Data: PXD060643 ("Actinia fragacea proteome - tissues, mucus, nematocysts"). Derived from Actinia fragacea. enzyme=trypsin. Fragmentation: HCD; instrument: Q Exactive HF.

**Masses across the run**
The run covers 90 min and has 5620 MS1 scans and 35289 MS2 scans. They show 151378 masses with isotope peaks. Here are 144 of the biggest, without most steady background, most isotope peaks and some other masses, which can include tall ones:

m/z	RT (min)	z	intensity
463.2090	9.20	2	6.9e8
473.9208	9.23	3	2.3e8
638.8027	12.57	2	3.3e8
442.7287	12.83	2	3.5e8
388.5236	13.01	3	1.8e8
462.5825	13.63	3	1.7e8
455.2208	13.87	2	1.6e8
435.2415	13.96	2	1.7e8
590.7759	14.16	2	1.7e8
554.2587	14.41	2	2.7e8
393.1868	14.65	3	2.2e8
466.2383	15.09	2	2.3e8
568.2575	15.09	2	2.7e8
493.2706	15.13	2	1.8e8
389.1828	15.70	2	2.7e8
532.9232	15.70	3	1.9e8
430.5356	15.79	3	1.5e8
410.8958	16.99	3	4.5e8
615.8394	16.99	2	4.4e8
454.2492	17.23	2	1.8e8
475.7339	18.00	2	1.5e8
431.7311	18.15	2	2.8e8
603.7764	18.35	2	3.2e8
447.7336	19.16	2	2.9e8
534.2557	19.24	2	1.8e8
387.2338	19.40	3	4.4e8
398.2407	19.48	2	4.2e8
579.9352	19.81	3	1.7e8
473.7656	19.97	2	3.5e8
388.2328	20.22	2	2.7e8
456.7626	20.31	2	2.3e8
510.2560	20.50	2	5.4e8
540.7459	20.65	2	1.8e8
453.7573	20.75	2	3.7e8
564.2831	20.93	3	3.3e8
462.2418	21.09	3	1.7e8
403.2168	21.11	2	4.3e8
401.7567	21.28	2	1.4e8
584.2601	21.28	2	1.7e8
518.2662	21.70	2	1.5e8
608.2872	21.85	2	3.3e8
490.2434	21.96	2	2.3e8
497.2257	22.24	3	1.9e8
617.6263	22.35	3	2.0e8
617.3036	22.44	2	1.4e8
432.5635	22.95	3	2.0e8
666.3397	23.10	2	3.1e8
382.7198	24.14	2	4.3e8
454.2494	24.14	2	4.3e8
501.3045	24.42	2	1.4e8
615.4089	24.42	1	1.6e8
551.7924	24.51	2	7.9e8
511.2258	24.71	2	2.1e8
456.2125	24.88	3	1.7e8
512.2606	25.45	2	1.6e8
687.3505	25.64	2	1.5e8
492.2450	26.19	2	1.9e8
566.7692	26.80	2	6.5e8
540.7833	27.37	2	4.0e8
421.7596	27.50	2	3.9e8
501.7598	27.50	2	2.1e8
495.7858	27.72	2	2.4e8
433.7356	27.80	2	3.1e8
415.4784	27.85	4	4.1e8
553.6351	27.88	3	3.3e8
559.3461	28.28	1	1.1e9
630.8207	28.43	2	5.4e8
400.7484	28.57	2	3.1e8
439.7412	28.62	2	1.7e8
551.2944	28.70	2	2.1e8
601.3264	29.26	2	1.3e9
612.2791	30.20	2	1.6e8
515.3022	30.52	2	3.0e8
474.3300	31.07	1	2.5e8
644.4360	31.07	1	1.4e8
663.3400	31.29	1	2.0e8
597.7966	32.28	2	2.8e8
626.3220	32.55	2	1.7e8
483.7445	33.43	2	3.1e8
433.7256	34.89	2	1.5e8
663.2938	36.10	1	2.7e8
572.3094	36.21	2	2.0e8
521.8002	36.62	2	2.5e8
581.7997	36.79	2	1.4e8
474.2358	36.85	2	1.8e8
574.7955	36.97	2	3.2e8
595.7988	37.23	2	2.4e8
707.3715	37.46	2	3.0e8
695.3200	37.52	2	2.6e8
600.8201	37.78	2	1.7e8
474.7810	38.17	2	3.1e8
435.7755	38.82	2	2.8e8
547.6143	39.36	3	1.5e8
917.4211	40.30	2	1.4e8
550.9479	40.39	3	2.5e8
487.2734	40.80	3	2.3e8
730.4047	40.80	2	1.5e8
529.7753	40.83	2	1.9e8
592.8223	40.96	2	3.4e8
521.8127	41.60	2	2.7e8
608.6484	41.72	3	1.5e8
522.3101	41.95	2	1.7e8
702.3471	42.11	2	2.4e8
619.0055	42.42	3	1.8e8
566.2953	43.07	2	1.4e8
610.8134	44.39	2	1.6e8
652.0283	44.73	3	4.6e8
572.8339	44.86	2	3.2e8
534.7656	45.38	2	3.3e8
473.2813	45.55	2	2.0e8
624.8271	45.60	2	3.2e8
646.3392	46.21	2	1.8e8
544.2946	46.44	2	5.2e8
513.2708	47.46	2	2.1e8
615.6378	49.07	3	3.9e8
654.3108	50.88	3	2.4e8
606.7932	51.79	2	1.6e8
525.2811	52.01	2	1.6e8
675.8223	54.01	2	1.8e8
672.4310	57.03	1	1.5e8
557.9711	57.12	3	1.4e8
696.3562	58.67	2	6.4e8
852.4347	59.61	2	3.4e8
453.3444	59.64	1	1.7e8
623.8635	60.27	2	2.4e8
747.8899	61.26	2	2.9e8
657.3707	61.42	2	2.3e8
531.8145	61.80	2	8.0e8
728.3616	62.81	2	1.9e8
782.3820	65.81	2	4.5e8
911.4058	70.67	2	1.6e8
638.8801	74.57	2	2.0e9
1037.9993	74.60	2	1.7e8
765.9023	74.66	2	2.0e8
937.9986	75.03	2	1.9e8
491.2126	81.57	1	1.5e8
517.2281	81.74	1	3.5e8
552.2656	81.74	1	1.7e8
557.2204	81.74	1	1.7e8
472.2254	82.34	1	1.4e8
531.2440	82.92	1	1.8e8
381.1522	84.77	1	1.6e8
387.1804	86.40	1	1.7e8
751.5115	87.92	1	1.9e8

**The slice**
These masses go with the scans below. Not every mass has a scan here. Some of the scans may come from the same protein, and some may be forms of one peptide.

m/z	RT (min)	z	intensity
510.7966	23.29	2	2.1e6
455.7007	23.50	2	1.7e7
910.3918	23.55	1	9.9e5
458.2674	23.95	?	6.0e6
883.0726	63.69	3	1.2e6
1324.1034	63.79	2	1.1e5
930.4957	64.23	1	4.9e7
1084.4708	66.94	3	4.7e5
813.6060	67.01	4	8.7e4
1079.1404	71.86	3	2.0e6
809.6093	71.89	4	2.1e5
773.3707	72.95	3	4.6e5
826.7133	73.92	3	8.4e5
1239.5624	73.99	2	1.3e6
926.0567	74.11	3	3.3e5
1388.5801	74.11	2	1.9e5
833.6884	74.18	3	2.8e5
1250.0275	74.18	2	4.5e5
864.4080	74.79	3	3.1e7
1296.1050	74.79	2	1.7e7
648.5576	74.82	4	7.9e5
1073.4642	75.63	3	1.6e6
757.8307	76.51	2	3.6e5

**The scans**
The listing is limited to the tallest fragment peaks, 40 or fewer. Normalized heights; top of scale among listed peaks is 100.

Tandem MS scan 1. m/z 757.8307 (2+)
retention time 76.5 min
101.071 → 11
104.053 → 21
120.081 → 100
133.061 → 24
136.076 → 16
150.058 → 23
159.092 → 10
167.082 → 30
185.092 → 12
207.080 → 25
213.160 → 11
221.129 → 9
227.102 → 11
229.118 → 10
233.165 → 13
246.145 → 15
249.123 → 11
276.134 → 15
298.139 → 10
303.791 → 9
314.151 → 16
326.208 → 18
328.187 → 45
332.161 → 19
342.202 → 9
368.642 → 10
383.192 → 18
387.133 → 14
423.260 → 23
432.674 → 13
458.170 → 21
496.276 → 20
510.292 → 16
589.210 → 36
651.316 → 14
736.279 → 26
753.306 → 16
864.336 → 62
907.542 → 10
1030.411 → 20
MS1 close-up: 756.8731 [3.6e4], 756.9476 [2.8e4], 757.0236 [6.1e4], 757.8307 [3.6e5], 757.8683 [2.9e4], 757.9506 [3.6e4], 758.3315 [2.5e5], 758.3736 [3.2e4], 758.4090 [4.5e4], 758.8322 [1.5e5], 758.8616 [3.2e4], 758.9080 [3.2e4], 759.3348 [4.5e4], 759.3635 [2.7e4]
Likeliest peptide: C(cam)PEAMFQPSFLGM
Confidence: 0.99
Alternatives: -
Ions assigned: imm. Q (101.071) | imm. M (104.053) | imm. F (120.081) | y1 (150.058) | PS-H2O internal (167.082) | PS internal (185.092) | y2 (207.080) | PE internal (227.102) | FQ internal (276.134) | PEA internal (298.139) | PSF-H2O internal (314.151) | PSF internal (332.161) | b3 (387.133) | b4 (458.170) | b5 (589.210) | y6 (651.316) | b6 (736.279) | b7 (864.336) | b9-H2O (1030.411)

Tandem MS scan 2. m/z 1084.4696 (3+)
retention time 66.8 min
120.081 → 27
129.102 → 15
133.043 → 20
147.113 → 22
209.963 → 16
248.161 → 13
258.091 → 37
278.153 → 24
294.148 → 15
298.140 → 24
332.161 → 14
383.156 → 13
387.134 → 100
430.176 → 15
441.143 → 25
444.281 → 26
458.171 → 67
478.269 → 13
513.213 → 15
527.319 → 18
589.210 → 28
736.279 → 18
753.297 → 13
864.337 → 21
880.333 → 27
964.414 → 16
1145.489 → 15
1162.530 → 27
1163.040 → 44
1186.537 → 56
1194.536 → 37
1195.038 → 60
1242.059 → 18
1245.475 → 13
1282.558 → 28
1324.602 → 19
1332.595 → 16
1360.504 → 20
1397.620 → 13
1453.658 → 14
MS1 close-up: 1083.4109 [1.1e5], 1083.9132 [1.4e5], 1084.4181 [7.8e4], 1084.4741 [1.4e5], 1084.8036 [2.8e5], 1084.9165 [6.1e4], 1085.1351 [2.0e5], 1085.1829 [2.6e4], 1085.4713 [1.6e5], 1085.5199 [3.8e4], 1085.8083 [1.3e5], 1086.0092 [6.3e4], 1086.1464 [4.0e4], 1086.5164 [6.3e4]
Compared with scan 1, this peptide measures about 1736.74 Da heavier. Recurring here: scan 1's b3, b4, b5, b6 and b7.
Likeliest peptide: C(cam)PEAMFQPSFLGM(ox)ESAGIHETC(cam)YNSIMK
Confidence: 0.90
Alternatives: -
Ions assigned: imm. F (120.081) | y1-H2O (129.102) | a1 (133.043) | y1 (147.113) | b2 (258.091) | y2 (278.153) | PEA internal (298.140) | PSF internal (332.161) | b3 (387.134) | a4 (430.176) | b4 (458.171) | y4 (478.269) | b5 (589.210) | b6 (736.279) | b7 (864.337) | y9 (1145.489) | y21-CH4SO 2+ (1162.530) | y21-CH4SO 2+ isotope (1163.040) | y21 2+ (1194.536) | y21 2+ isotope (1195.038) | y10 (1282.558) | y24 2+ (1397.620)

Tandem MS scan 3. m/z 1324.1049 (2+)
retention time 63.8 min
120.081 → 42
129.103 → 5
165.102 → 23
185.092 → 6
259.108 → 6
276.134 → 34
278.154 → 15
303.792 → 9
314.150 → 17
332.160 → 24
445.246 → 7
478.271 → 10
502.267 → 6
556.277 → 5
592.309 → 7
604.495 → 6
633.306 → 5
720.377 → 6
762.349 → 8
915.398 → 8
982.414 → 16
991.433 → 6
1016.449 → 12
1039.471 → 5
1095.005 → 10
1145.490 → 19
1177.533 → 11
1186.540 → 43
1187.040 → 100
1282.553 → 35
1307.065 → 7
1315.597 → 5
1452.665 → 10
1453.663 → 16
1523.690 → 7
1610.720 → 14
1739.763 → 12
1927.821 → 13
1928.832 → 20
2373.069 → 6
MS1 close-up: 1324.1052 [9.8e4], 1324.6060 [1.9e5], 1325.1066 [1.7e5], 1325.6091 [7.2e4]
Compared with scan 2, the neutral mass is about 604.19 Da lighter. The peaks in common include scan 2's y2, y4, y9 and y10.
Likeliest peptide: FQPSFLGMESAGIHETC(cam)YNSIMK
Confidence: 0.99
Alternatives: -
Ions assigned: imm. F (120.081) | y1-H2O (129.103) | PS internal (185.092) | b2-NH3 (259.108) | b2 (276.134) | y2 (278.154) | PSF-H2O internal (314.150) | PSF internal (332.160) | PSFL internal (445.246) | y4 (478.271) | PSFLG internal (502.267) | y5 (592.309) | PSFLGM internal (633.306) | b6 (720.377) | y13 2+ (762.349) | y7 (915.398) | y8 (1016.449) | y9 (1145.490) | b11-H2O (1177.533) | y21 2+ (1186.540) | y21 2+ isotope (1187.040) | y10 (1282.553) | parent-NH3 2+ (1315.597) | y12 (1452.665) | y12 isotope (1453.663) | y13 (1523.690) | y14 (1610.720) | y15 (1739.763) | y17 (1927.821) | y17 isotope (1928.832)

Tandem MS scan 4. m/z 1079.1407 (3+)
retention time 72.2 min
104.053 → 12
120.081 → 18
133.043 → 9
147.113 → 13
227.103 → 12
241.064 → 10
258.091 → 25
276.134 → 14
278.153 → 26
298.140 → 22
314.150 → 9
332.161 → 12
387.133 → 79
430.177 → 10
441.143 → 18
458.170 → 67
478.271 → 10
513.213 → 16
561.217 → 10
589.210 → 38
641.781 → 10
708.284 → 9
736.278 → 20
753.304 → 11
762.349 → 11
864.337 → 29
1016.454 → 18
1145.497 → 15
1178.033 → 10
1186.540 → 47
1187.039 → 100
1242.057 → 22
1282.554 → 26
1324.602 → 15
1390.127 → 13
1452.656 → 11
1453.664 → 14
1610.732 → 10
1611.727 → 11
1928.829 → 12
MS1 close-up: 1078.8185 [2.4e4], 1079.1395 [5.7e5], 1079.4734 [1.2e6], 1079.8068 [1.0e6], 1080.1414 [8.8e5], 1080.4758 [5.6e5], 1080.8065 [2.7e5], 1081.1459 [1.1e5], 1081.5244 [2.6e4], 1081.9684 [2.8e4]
Against scan 2, the neutral mass is about 15.99 Da lighter. The peaks in common include scan 2's b5, b6, b7, y1, y2, y4, y9 and y10. Moved by the same mass, divided by the ion's charge: that scan's y21 2+ to 1186.540.
Likeliest peptide: C(cam)PEAMFQPSFLGMESAGIHETC(cam)YNSIMK
Confidence: 0.99
Alternatives: -
Ions assigned: imm. M (104.053) | imm. F (120.081) | a1 (133.043) | y1 (147.113) | PE internal (227.103) | b2 (258.091) | FQ internal (276.134) | y2 (278.153) | PEA internal (298.140) | PSF-H2O internal (314.150) | PSF internal (332.161) | b3 (387.133) | a4 (430.177) | b4 (458.170) | y4 (478.271) | a5 (561.217) | b5 (589.210) | y10 2+ (641.781) | a6 (708.284) | b6 (736.278) | y13 2+ (762.349) | b7 (864.337) | y8 (1016.454) | y9 (1145.497) | y21-NH3 2+ (1178.033) | y21 2+ (1186.540) | y21 2+ isotope (1187.039) | y22-NH3 2+ (1242.057) | y10 (1282.554) | y12 (1452.656) | y12 isotope (1453.664) | y14 (1610.732) | y14 isotope (1611.727)

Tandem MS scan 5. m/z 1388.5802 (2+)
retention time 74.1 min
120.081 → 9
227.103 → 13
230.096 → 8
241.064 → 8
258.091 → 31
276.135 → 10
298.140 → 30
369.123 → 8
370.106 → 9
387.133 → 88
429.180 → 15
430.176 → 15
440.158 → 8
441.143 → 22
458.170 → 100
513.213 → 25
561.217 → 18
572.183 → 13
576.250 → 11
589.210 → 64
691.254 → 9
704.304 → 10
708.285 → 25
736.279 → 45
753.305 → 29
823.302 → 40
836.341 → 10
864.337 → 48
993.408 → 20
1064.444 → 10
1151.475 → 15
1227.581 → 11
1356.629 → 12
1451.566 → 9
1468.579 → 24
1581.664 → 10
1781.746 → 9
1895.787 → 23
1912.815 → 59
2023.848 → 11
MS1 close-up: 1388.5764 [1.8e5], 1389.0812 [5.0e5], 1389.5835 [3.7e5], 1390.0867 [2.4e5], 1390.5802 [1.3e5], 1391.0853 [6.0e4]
Relative to scan 4, the neutral mass is about 459.25 Da lighter. The peaks in common include that scan's b2, b3, b4, b5, b6 and b7. Shifted by that mass: that scan's y10 to 823.302 (y6 here), y12 to 993.408 (y8 here), y14 to 1151.475 (y10 here).
Likeliest peptide: C(cam)PEAMFQPSFLGMESAGIHETC(cam)YN
Confidence: 0.99
Alternatives: -
Ions assigned: imm. F (120.081) | PE internal (227.103) | a2 (230.096) | b2 (258.091) | FQ internal (276.135) | PEA internal (298.140) | b3-H2O (369.123) | b3 (387.133) | PEAM internal (429.180) | a4 (430.176) | b4-H2O (440.158) | b4 (458.170) | a5 (561.217) | PEAMF internal (576.250) | b5 (589.210) | PEAMFQ internal (704.304) | a6 (708.285) | b6 (736.279) | y6 (823.302) | a7 (836.341) | b7 (864.337) | y8 (993.408) | y9 (1064.444) | y10 (1151.475) | y13-NH3 (1451.566) | y13 (1468.579) | y14 (1581.664) | y17-NH3 (1895.787) | y17 (1912.815) | y18-NH3 (2023.848)

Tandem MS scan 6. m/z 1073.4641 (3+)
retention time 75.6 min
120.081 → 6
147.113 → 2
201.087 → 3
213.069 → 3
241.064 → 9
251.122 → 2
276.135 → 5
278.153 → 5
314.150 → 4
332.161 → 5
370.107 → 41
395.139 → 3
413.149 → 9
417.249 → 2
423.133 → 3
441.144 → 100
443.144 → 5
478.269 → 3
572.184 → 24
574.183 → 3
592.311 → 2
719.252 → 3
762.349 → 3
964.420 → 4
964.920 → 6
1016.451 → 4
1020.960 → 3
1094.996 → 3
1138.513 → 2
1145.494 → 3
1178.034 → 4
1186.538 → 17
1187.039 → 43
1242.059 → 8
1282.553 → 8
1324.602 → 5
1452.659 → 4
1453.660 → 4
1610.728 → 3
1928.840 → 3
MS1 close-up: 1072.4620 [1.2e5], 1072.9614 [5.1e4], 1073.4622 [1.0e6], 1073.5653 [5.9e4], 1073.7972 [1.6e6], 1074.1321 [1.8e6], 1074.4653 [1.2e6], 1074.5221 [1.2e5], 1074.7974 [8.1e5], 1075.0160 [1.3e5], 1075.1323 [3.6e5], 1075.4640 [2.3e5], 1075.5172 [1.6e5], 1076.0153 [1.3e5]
Compared with scan 4, the neutral mass is about 17.03 Da lighter. Shared peaks include that scan's y4, y8, y9, y10, y12, y13 2+, y14 and y21 2+. Shifted by that mass: scan 4's b2 to 241.064, b3 to 370.107, b4 to 441.144, b5 to 572.184, b6 to 719.252.
Likeliest peptide: C(pyrocam)PEAMFQPSFLGMESAGIHETC(cam)YNSIMK
Confidence: 0.75
Alternatives: -
Ions assigned: imm. F (120.081) | y1 (147.113) | EA internal (201.087) | a2 (213.069) | b2 (241.064) | FQ internal (276.135) | y2 (278.153) | PSF-H2O internal (314.150) | PSF internal (332.161) | b3 (370.107) | a4 (413.149) | b4-H2O (423.133) | b4 (441.144) | y4 (478.269) | b5 (572.184) | y5 (592.311) | b6 (719.252) | y13 2+ (762.349) | y17 2+ (964.420) | y17 2+ isotope (964.920) | y8 (1016.451) | y18 2+ (1020.960) | y9 (1145.494) | y21-NH3 2+ (1178.034) | y21 2+ (1186.538) | y21 2+ isotope (1187.039) | y22-NH3 2+ (1242.059) | y10 (1282.553) | y12 (1452.659) | y12 isotope (1453.660) | y14 (1610.728)

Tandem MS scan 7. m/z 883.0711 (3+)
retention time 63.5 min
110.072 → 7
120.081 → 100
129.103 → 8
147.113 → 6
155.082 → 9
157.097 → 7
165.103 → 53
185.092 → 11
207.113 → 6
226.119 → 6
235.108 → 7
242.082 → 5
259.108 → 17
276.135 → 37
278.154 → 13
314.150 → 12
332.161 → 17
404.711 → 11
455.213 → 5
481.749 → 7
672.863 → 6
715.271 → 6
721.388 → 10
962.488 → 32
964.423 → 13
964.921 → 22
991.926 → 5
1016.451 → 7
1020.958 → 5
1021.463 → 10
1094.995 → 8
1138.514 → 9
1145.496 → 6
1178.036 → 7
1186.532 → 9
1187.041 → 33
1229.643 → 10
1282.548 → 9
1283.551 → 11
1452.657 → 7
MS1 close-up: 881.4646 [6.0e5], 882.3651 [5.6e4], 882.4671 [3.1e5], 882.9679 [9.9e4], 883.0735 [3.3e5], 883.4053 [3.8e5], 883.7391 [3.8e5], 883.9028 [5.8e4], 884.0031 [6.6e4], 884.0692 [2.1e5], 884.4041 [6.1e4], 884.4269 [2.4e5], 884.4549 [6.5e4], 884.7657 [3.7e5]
The same neutral mass as scan 3, at another charge and at about the same time. The peaks in common include that scan's b2, y2, y8, y9, y10, y12 and y21 2+.
Likeliest peptide: FQPSFLGMESAGIHETC(cam)YNSIMK
Confidence: 0.90
Alternatives: -
Ions assigned: imm. H (110.072) | imm. F (120.081) | y1-H2O (129.103) | y1 (147.113) | PS-CO internal (157.097) | PS internal (185.092) | SF-CO internal (207.113) | QP internal (226.119) | SF internal (235.108) | b2-NH3 (259.108) | b2 (276.135) | y2 (278.154) | PSF-H2O internal (314.150) | PSF internal (332.161) | y17 2+ (964.423) | y17 2+ isotope (964.921) | y8 (1016.451) | y18 2+ (1020.958) | y18 2+ isotope (1021.463) | y9 (1145.496) | y21-NH3 2+ (1178.036) | y21 2+ (1186.532) | y10 (1282.548) | y10 isotope (1283.551) | y12 (1452.657)

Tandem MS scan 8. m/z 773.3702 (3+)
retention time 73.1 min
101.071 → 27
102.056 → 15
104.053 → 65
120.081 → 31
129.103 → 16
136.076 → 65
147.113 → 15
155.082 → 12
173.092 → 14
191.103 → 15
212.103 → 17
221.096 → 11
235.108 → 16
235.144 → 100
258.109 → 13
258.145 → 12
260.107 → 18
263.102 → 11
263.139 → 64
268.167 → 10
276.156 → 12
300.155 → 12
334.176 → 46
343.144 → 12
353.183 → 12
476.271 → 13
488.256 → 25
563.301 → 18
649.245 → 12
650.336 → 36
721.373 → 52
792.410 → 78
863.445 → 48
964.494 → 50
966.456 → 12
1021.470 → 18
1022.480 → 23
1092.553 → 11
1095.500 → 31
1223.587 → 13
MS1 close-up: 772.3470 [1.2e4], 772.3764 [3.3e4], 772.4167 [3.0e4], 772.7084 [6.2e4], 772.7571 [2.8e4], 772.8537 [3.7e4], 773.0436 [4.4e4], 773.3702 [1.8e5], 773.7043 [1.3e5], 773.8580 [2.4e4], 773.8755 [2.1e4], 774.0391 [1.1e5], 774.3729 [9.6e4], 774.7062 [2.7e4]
Likeliest peptide: YVALDFEQEMQTAAASSSLEK
Confidence: 0.99
Alternatives: -
Ions assigned: imm. Q (101.071) | imm. E (102.056) | imm. M (104.053) | imm. F (120.081) | y1-H2O (129.103) | imm. Y (136.076) | y1 (147.113) | TA-H2O internal (155.082) | TA internal (173.092) | DF-CO internal (235.108) | a2 (235.144) | EQ internal (258.109) | y2-H2O (258.145) | MQ internal (260.107) | DF internal (263.102) | b2 (263.139) | y2 (276.156) | ALD internal (300.155) | b3 (334.176) | y4 (476.271) | y5 (563.301) | y6 (650.336) | y7 (721.373) | y8 (792.410) | y9 (863.445) | y10 (964.494) | b8 (966.456) | y11 (1092.553) | b9 (1095.500) | y12 (1223.587)

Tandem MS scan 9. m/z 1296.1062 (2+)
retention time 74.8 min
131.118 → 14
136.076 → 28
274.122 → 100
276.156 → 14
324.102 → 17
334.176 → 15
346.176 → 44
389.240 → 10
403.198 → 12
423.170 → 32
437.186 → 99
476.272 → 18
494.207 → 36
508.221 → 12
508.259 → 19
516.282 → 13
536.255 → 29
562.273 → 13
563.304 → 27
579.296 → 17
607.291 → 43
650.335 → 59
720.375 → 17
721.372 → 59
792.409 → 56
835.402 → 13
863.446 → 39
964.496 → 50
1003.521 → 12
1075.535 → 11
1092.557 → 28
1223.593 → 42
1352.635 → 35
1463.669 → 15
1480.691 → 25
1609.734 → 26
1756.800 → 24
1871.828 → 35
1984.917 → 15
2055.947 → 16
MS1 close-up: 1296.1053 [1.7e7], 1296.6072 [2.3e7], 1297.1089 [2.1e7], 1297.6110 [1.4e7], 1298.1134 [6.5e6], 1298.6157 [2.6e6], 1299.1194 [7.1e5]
Against scan 8, the neutral mass is about 273.11 Da heavier. The peaks in common include scan 8's y5, y6, y7, y8, y9, y10, y11 and y12. Moved by the same mass: scan 8's b2 to 536.255 (b4 here), b3 to 607.291 (b5 here).
Likeliest peptide: LC(cam)YVALDFEQEMQTAAASSSLEK
Confidence: 0.99
Alternatives: -
Ions assigned: imm. Y (136.076) | b2 (274.122) | y2 (276.156) | C(cam)Y internal (324.102) | YVA internal (334.176) | y3 (389.240) | C(cam)YV internal (423.170) | b3 (437.186) | y4 (476.272) | C(cam)YVA internal (494.207) | a4 (508.259) | b4 (536.255) | y5 (563.304) | a5 (579.296) | b5 (607.291) | y6 (650.335) | b6 (720.375) | y7 (721.372) | y8 (792.409) | b7 (835.402) | y9 (863.446) | y10 (964.496) | y11-NH3 (1075.535) | y11 (1092.557) | y12 (1223.593) | y13 (1352.635) | y14-NH3 (1463.669) | y14 (1480.691) | y15 (1609.734) | y16 (1756.800) | y17 (1871.828) | y18 (1984.917) | y19 (2055.947)

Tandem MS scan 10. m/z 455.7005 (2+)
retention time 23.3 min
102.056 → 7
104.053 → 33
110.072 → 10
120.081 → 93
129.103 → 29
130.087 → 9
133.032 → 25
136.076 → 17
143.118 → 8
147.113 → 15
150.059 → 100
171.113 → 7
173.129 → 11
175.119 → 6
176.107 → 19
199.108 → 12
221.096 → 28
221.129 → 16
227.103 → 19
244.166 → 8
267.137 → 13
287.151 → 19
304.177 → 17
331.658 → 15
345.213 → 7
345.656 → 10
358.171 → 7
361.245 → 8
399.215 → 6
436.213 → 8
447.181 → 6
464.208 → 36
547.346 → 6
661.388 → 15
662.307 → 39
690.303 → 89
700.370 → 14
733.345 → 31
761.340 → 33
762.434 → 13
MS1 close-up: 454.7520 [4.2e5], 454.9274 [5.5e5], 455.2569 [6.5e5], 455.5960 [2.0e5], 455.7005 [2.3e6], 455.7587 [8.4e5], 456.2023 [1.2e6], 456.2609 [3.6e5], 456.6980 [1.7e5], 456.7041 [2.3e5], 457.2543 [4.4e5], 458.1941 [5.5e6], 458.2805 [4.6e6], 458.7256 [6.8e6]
Likeliest peptide: FRC(cam)PEAM
Confidence: 0.90
Alternatives: -
Ions assigned: imm. E (102.056) | imm. M (104.053) | imm. F (120.081) | y1 (150.059) | PE-CO internal (199.108) | y2 (221.096) | PE internal (227.103) | b2-NH3 (287.151) | b2 (304.177) | b5 2+ (345.656) | a3 (436.213) | b3 (464.208) | a5 (662.307) | b5 (690.303) | a6 (733.345) | b6 (761.340)

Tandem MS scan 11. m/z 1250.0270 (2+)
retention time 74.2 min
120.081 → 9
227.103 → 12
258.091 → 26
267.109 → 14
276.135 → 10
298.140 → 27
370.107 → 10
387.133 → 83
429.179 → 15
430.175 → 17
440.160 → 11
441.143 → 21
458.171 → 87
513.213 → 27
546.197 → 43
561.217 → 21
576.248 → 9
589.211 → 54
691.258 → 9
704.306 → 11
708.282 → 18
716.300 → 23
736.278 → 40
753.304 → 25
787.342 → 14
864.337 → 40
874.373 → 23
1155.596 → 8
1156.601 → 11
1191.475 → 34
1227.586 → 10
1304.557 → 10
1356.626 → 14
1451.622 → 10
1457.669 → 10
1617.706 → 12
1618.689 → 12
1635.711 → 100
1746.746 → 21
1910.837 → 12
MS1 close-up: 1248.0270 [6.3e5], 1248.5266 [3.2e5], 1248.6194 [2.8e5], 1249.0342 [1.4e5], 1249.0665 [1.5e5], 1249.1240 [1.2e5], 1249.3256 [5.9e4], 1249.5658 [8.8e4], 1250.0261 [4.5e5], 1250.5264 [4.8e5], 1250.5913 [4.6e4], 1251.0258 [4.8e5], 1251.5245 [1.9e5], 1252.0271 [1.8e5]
Relative to scan 5, the neutral mass is about 277.11 Da lighter. Shared peaks include that scan's b2, b3, b4, b5, b6 and b7. Shifted by that mass: scan 5's y6 to 546.197 (y4 here), y8 to 716.300 (y6 here), y9 to 787.342 (y7 here), y10 to 874.373 (y8 here), y13 to 1191.475 (y11 here).
Likeliest peptide: C(cam)PEAMFQPSFLGMESAGIHETC(cam)
Confidence: 0.99
Alternatives: -
Ions assigned: imm. F (120.081) | PE internal (227.103) | b2 (258.091) | HE internal (267.109) | FQ internal (276.135) | PEA internal (298.140) | b3 (387.133) | PEAM internal (429.179) | a4 (430.175) | b4-H2O (440.160) | b4 (458.171) | y4 (546.197) | a5 (561.217) | PEAMF internal (576.248) | b5 (589.211) | PEAMFQ internal (704.306) | a6 (708.282) | y6 (716.300) | b6 (736.278) | y7 (787.342) | b7 (864.337) | y8 (874.373) | y11 (1191.475) | y12 (1304.557) | y13 (1451.622) | y15-H2O (1617.706) | y15 (1635.711) | y16-NH3 (1746.746) | y17 (1910.837)

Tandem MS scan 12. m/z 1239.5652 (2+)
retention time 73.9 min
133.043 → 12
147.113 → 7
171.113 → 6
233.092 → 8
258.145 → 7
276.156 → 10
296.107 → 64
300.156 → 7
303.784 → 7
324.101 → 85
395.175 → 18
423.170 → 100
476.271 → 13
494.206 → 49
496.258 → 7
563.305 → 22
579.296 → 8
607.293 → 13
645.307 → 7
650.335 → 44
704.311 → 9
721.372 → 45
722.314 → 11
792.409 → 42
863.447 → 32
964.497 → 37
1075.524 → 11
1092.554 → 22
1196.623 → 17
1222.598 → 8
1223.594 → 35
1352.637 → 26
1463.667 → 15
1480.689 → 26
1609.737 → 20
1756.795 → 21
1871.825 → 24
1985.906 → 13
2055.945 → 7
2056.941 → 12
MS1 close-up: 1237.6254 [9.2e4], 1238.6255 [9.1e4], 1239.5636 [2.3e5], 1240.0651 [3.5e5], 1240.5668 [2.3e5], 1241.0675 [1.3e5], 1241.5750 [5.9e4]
Compared with scan 9, this peptide measures about 113.08 Da lighter. The peaks in common include that scan's y11, y12, y13, y14, y15, y16, y17 and y19. Shifted by that mass: that scan's b3 to 324.101 (b2 here), b4 to 423.170 (b3 here), b5 to 494.206 (b4 here), b6 to 607.293 (b5 here), b7 to 722.314 (b6 here).
Likeliest peptide: C(cam)YVALDFEQEMQTAAASSSLEK
Confidence: 0.99
Alternatives: -
Ions assigned: a1 (133.043) | y1 (147.113) | VA internal (171.113) | y2-H2O (258.145) | y2 (276.156) | a2 (296.107) | ALD internal (300.156) | b2 (324.101) | a3 (395.175) | b3 (423.170) | y4 (476.271) | b4 (494.206) | y5 (563.305) | a5 (579.296) | b5 (607.293) | y6 (650.335) | b6-H2O (704.311) | y7 (721.372) | b6 (722.314) | y8 (792.409) | y9 (863.447) | y10 (964.497) | y11-NH3 (1075.524) | y11 (1092.554) | y12 (1223.594) | y13 (1352.637) | y14-NH3 (1463.667) | y14 (1480.689) | y15 (1609.737) | y16 (1756.795) | y17 (1871.825) | y19 (2055.945) | y19 isotope (2056.941)

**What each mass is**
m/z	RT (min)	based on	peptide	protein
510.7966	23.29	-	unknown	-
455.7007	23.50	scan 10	FRC(cam)PEAM	Actin, cytoplasmic-like (A0A6P8IJM9)
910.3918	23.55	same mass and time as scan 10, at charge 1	FRC(cam)PEAM	Actin, cytoplasmic-like (A0A6P8IJM9)
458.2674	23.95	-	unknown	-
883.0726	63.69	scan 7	FQPSFLGMESAGIHETC(cam)YNSIMK	Actin, cytoplasmic-like (A0A6P8IJM9)
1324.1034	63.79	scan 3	FQPSFLGMESAGIHETC(cam)YNSIMK	Actin, cytoplasmic-like (A0A6P8IJM9)
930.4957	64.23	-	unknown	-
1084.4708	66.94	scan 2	C(cam)PEAMFQPSFLGM(ox)ESAGIHETC(cam)YNSIMK	Actin, cytoplasmic-like (A0A6P8IJM9)
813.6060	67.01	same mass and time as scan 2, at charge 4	C(cam)PEAMFQPSFLGM(ox)ESAGIHETC(cam)YNSIMK	Actin, cytoplasmic-like (A0A6P8IJM9)
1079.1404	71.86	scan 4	C(cam)PEAMFQPSFLGMESAGIHETC(cam)YNSIMK	Actin, cytoplasmic-like (A0A6P8IJM9)
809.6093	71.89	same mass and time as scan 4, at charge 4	C(cam)PEAMFQPSFLGMESAGIHETC(cam)YNSIMK	Actin, cytoplasmic-like (A0A6P8IJM9)
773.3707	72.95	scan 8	YVALDFEQEMQTAAASSSLEK	Actin, cytoplasmic-like (A0A6P8IJM9)
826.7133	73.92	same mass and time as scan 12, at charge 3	C(cam)YVALDFEQEMQTAAASSSLEK	Actin, cytoplasmic-like (A0A6P8IJM9)
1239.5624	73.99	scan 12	C(cam)YVALDFEQEMQTAAASSSLEK	Actin, cytoplasmic-like (A0A6P8IJM9)
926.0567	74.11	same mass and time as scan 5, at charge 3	C(cam)PEAMFQPSFLGMESAGIHETC(cam)YN	Actin, cytoplasmic-like (A0A6P8IJM9)
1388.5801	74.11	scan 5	C(cam)PEAMFQPSFLGMESAGIHETC(cam)YN	Actin, cytoplasmic-like (A0A6P8IJM9)
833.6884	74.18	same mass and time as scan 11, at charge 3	C(cam)PEAMFQPSFLGMESAGIHETC(cam)	Actin, cytoplasmic-like (A0A6P8IJM9)
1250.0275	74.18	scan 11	C(cam)PEAMFQPSFLGMESAGIHETC(cam)	Actin, cytoplasmic-like (A0A6P8IJM9)
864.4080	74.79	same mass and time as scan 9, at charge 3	LC(cam)YVALDFEQEMQTAAASSSLEK	Actin, cytoplasmic-like (A0A6P8IJM9)
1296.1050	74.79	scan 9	LC(cam)YVALDFEQEMQTAAASSSLEK	Actin, cytoplasmic-like (A0A6P8IJM9)
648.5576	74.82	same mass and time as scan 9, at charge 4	LC(cam)YVALDFEQEMQTAAASSSLEK	Actin, cytoplasmic-like (A0A6P8IJM9)
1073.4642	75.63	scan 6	C(pyrocam)PEAMFQPSFLGMESAGIHETC(cam)YNSIMK (uncertain)	Actin, cytoplasmic-like (A0A6P8IJM9), if the peptide is right
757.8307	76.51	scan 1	C(cam)PEAMFQPSFLGM	Actin, cytoplasmic-like (A0A6P8IJM9)

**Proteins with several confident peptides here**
- Scans 1, 2, 3, 4, 5, 7, 8, 9, 10, 11 and 12: 9 peptides of Actin, cytoplasmic-like (LOC116301916, A0A6P8IJM9, Actinia tenebrosa). These scans cover residues 217-239 and 256-285 of its 376 residues. Scan 6 may belong here too.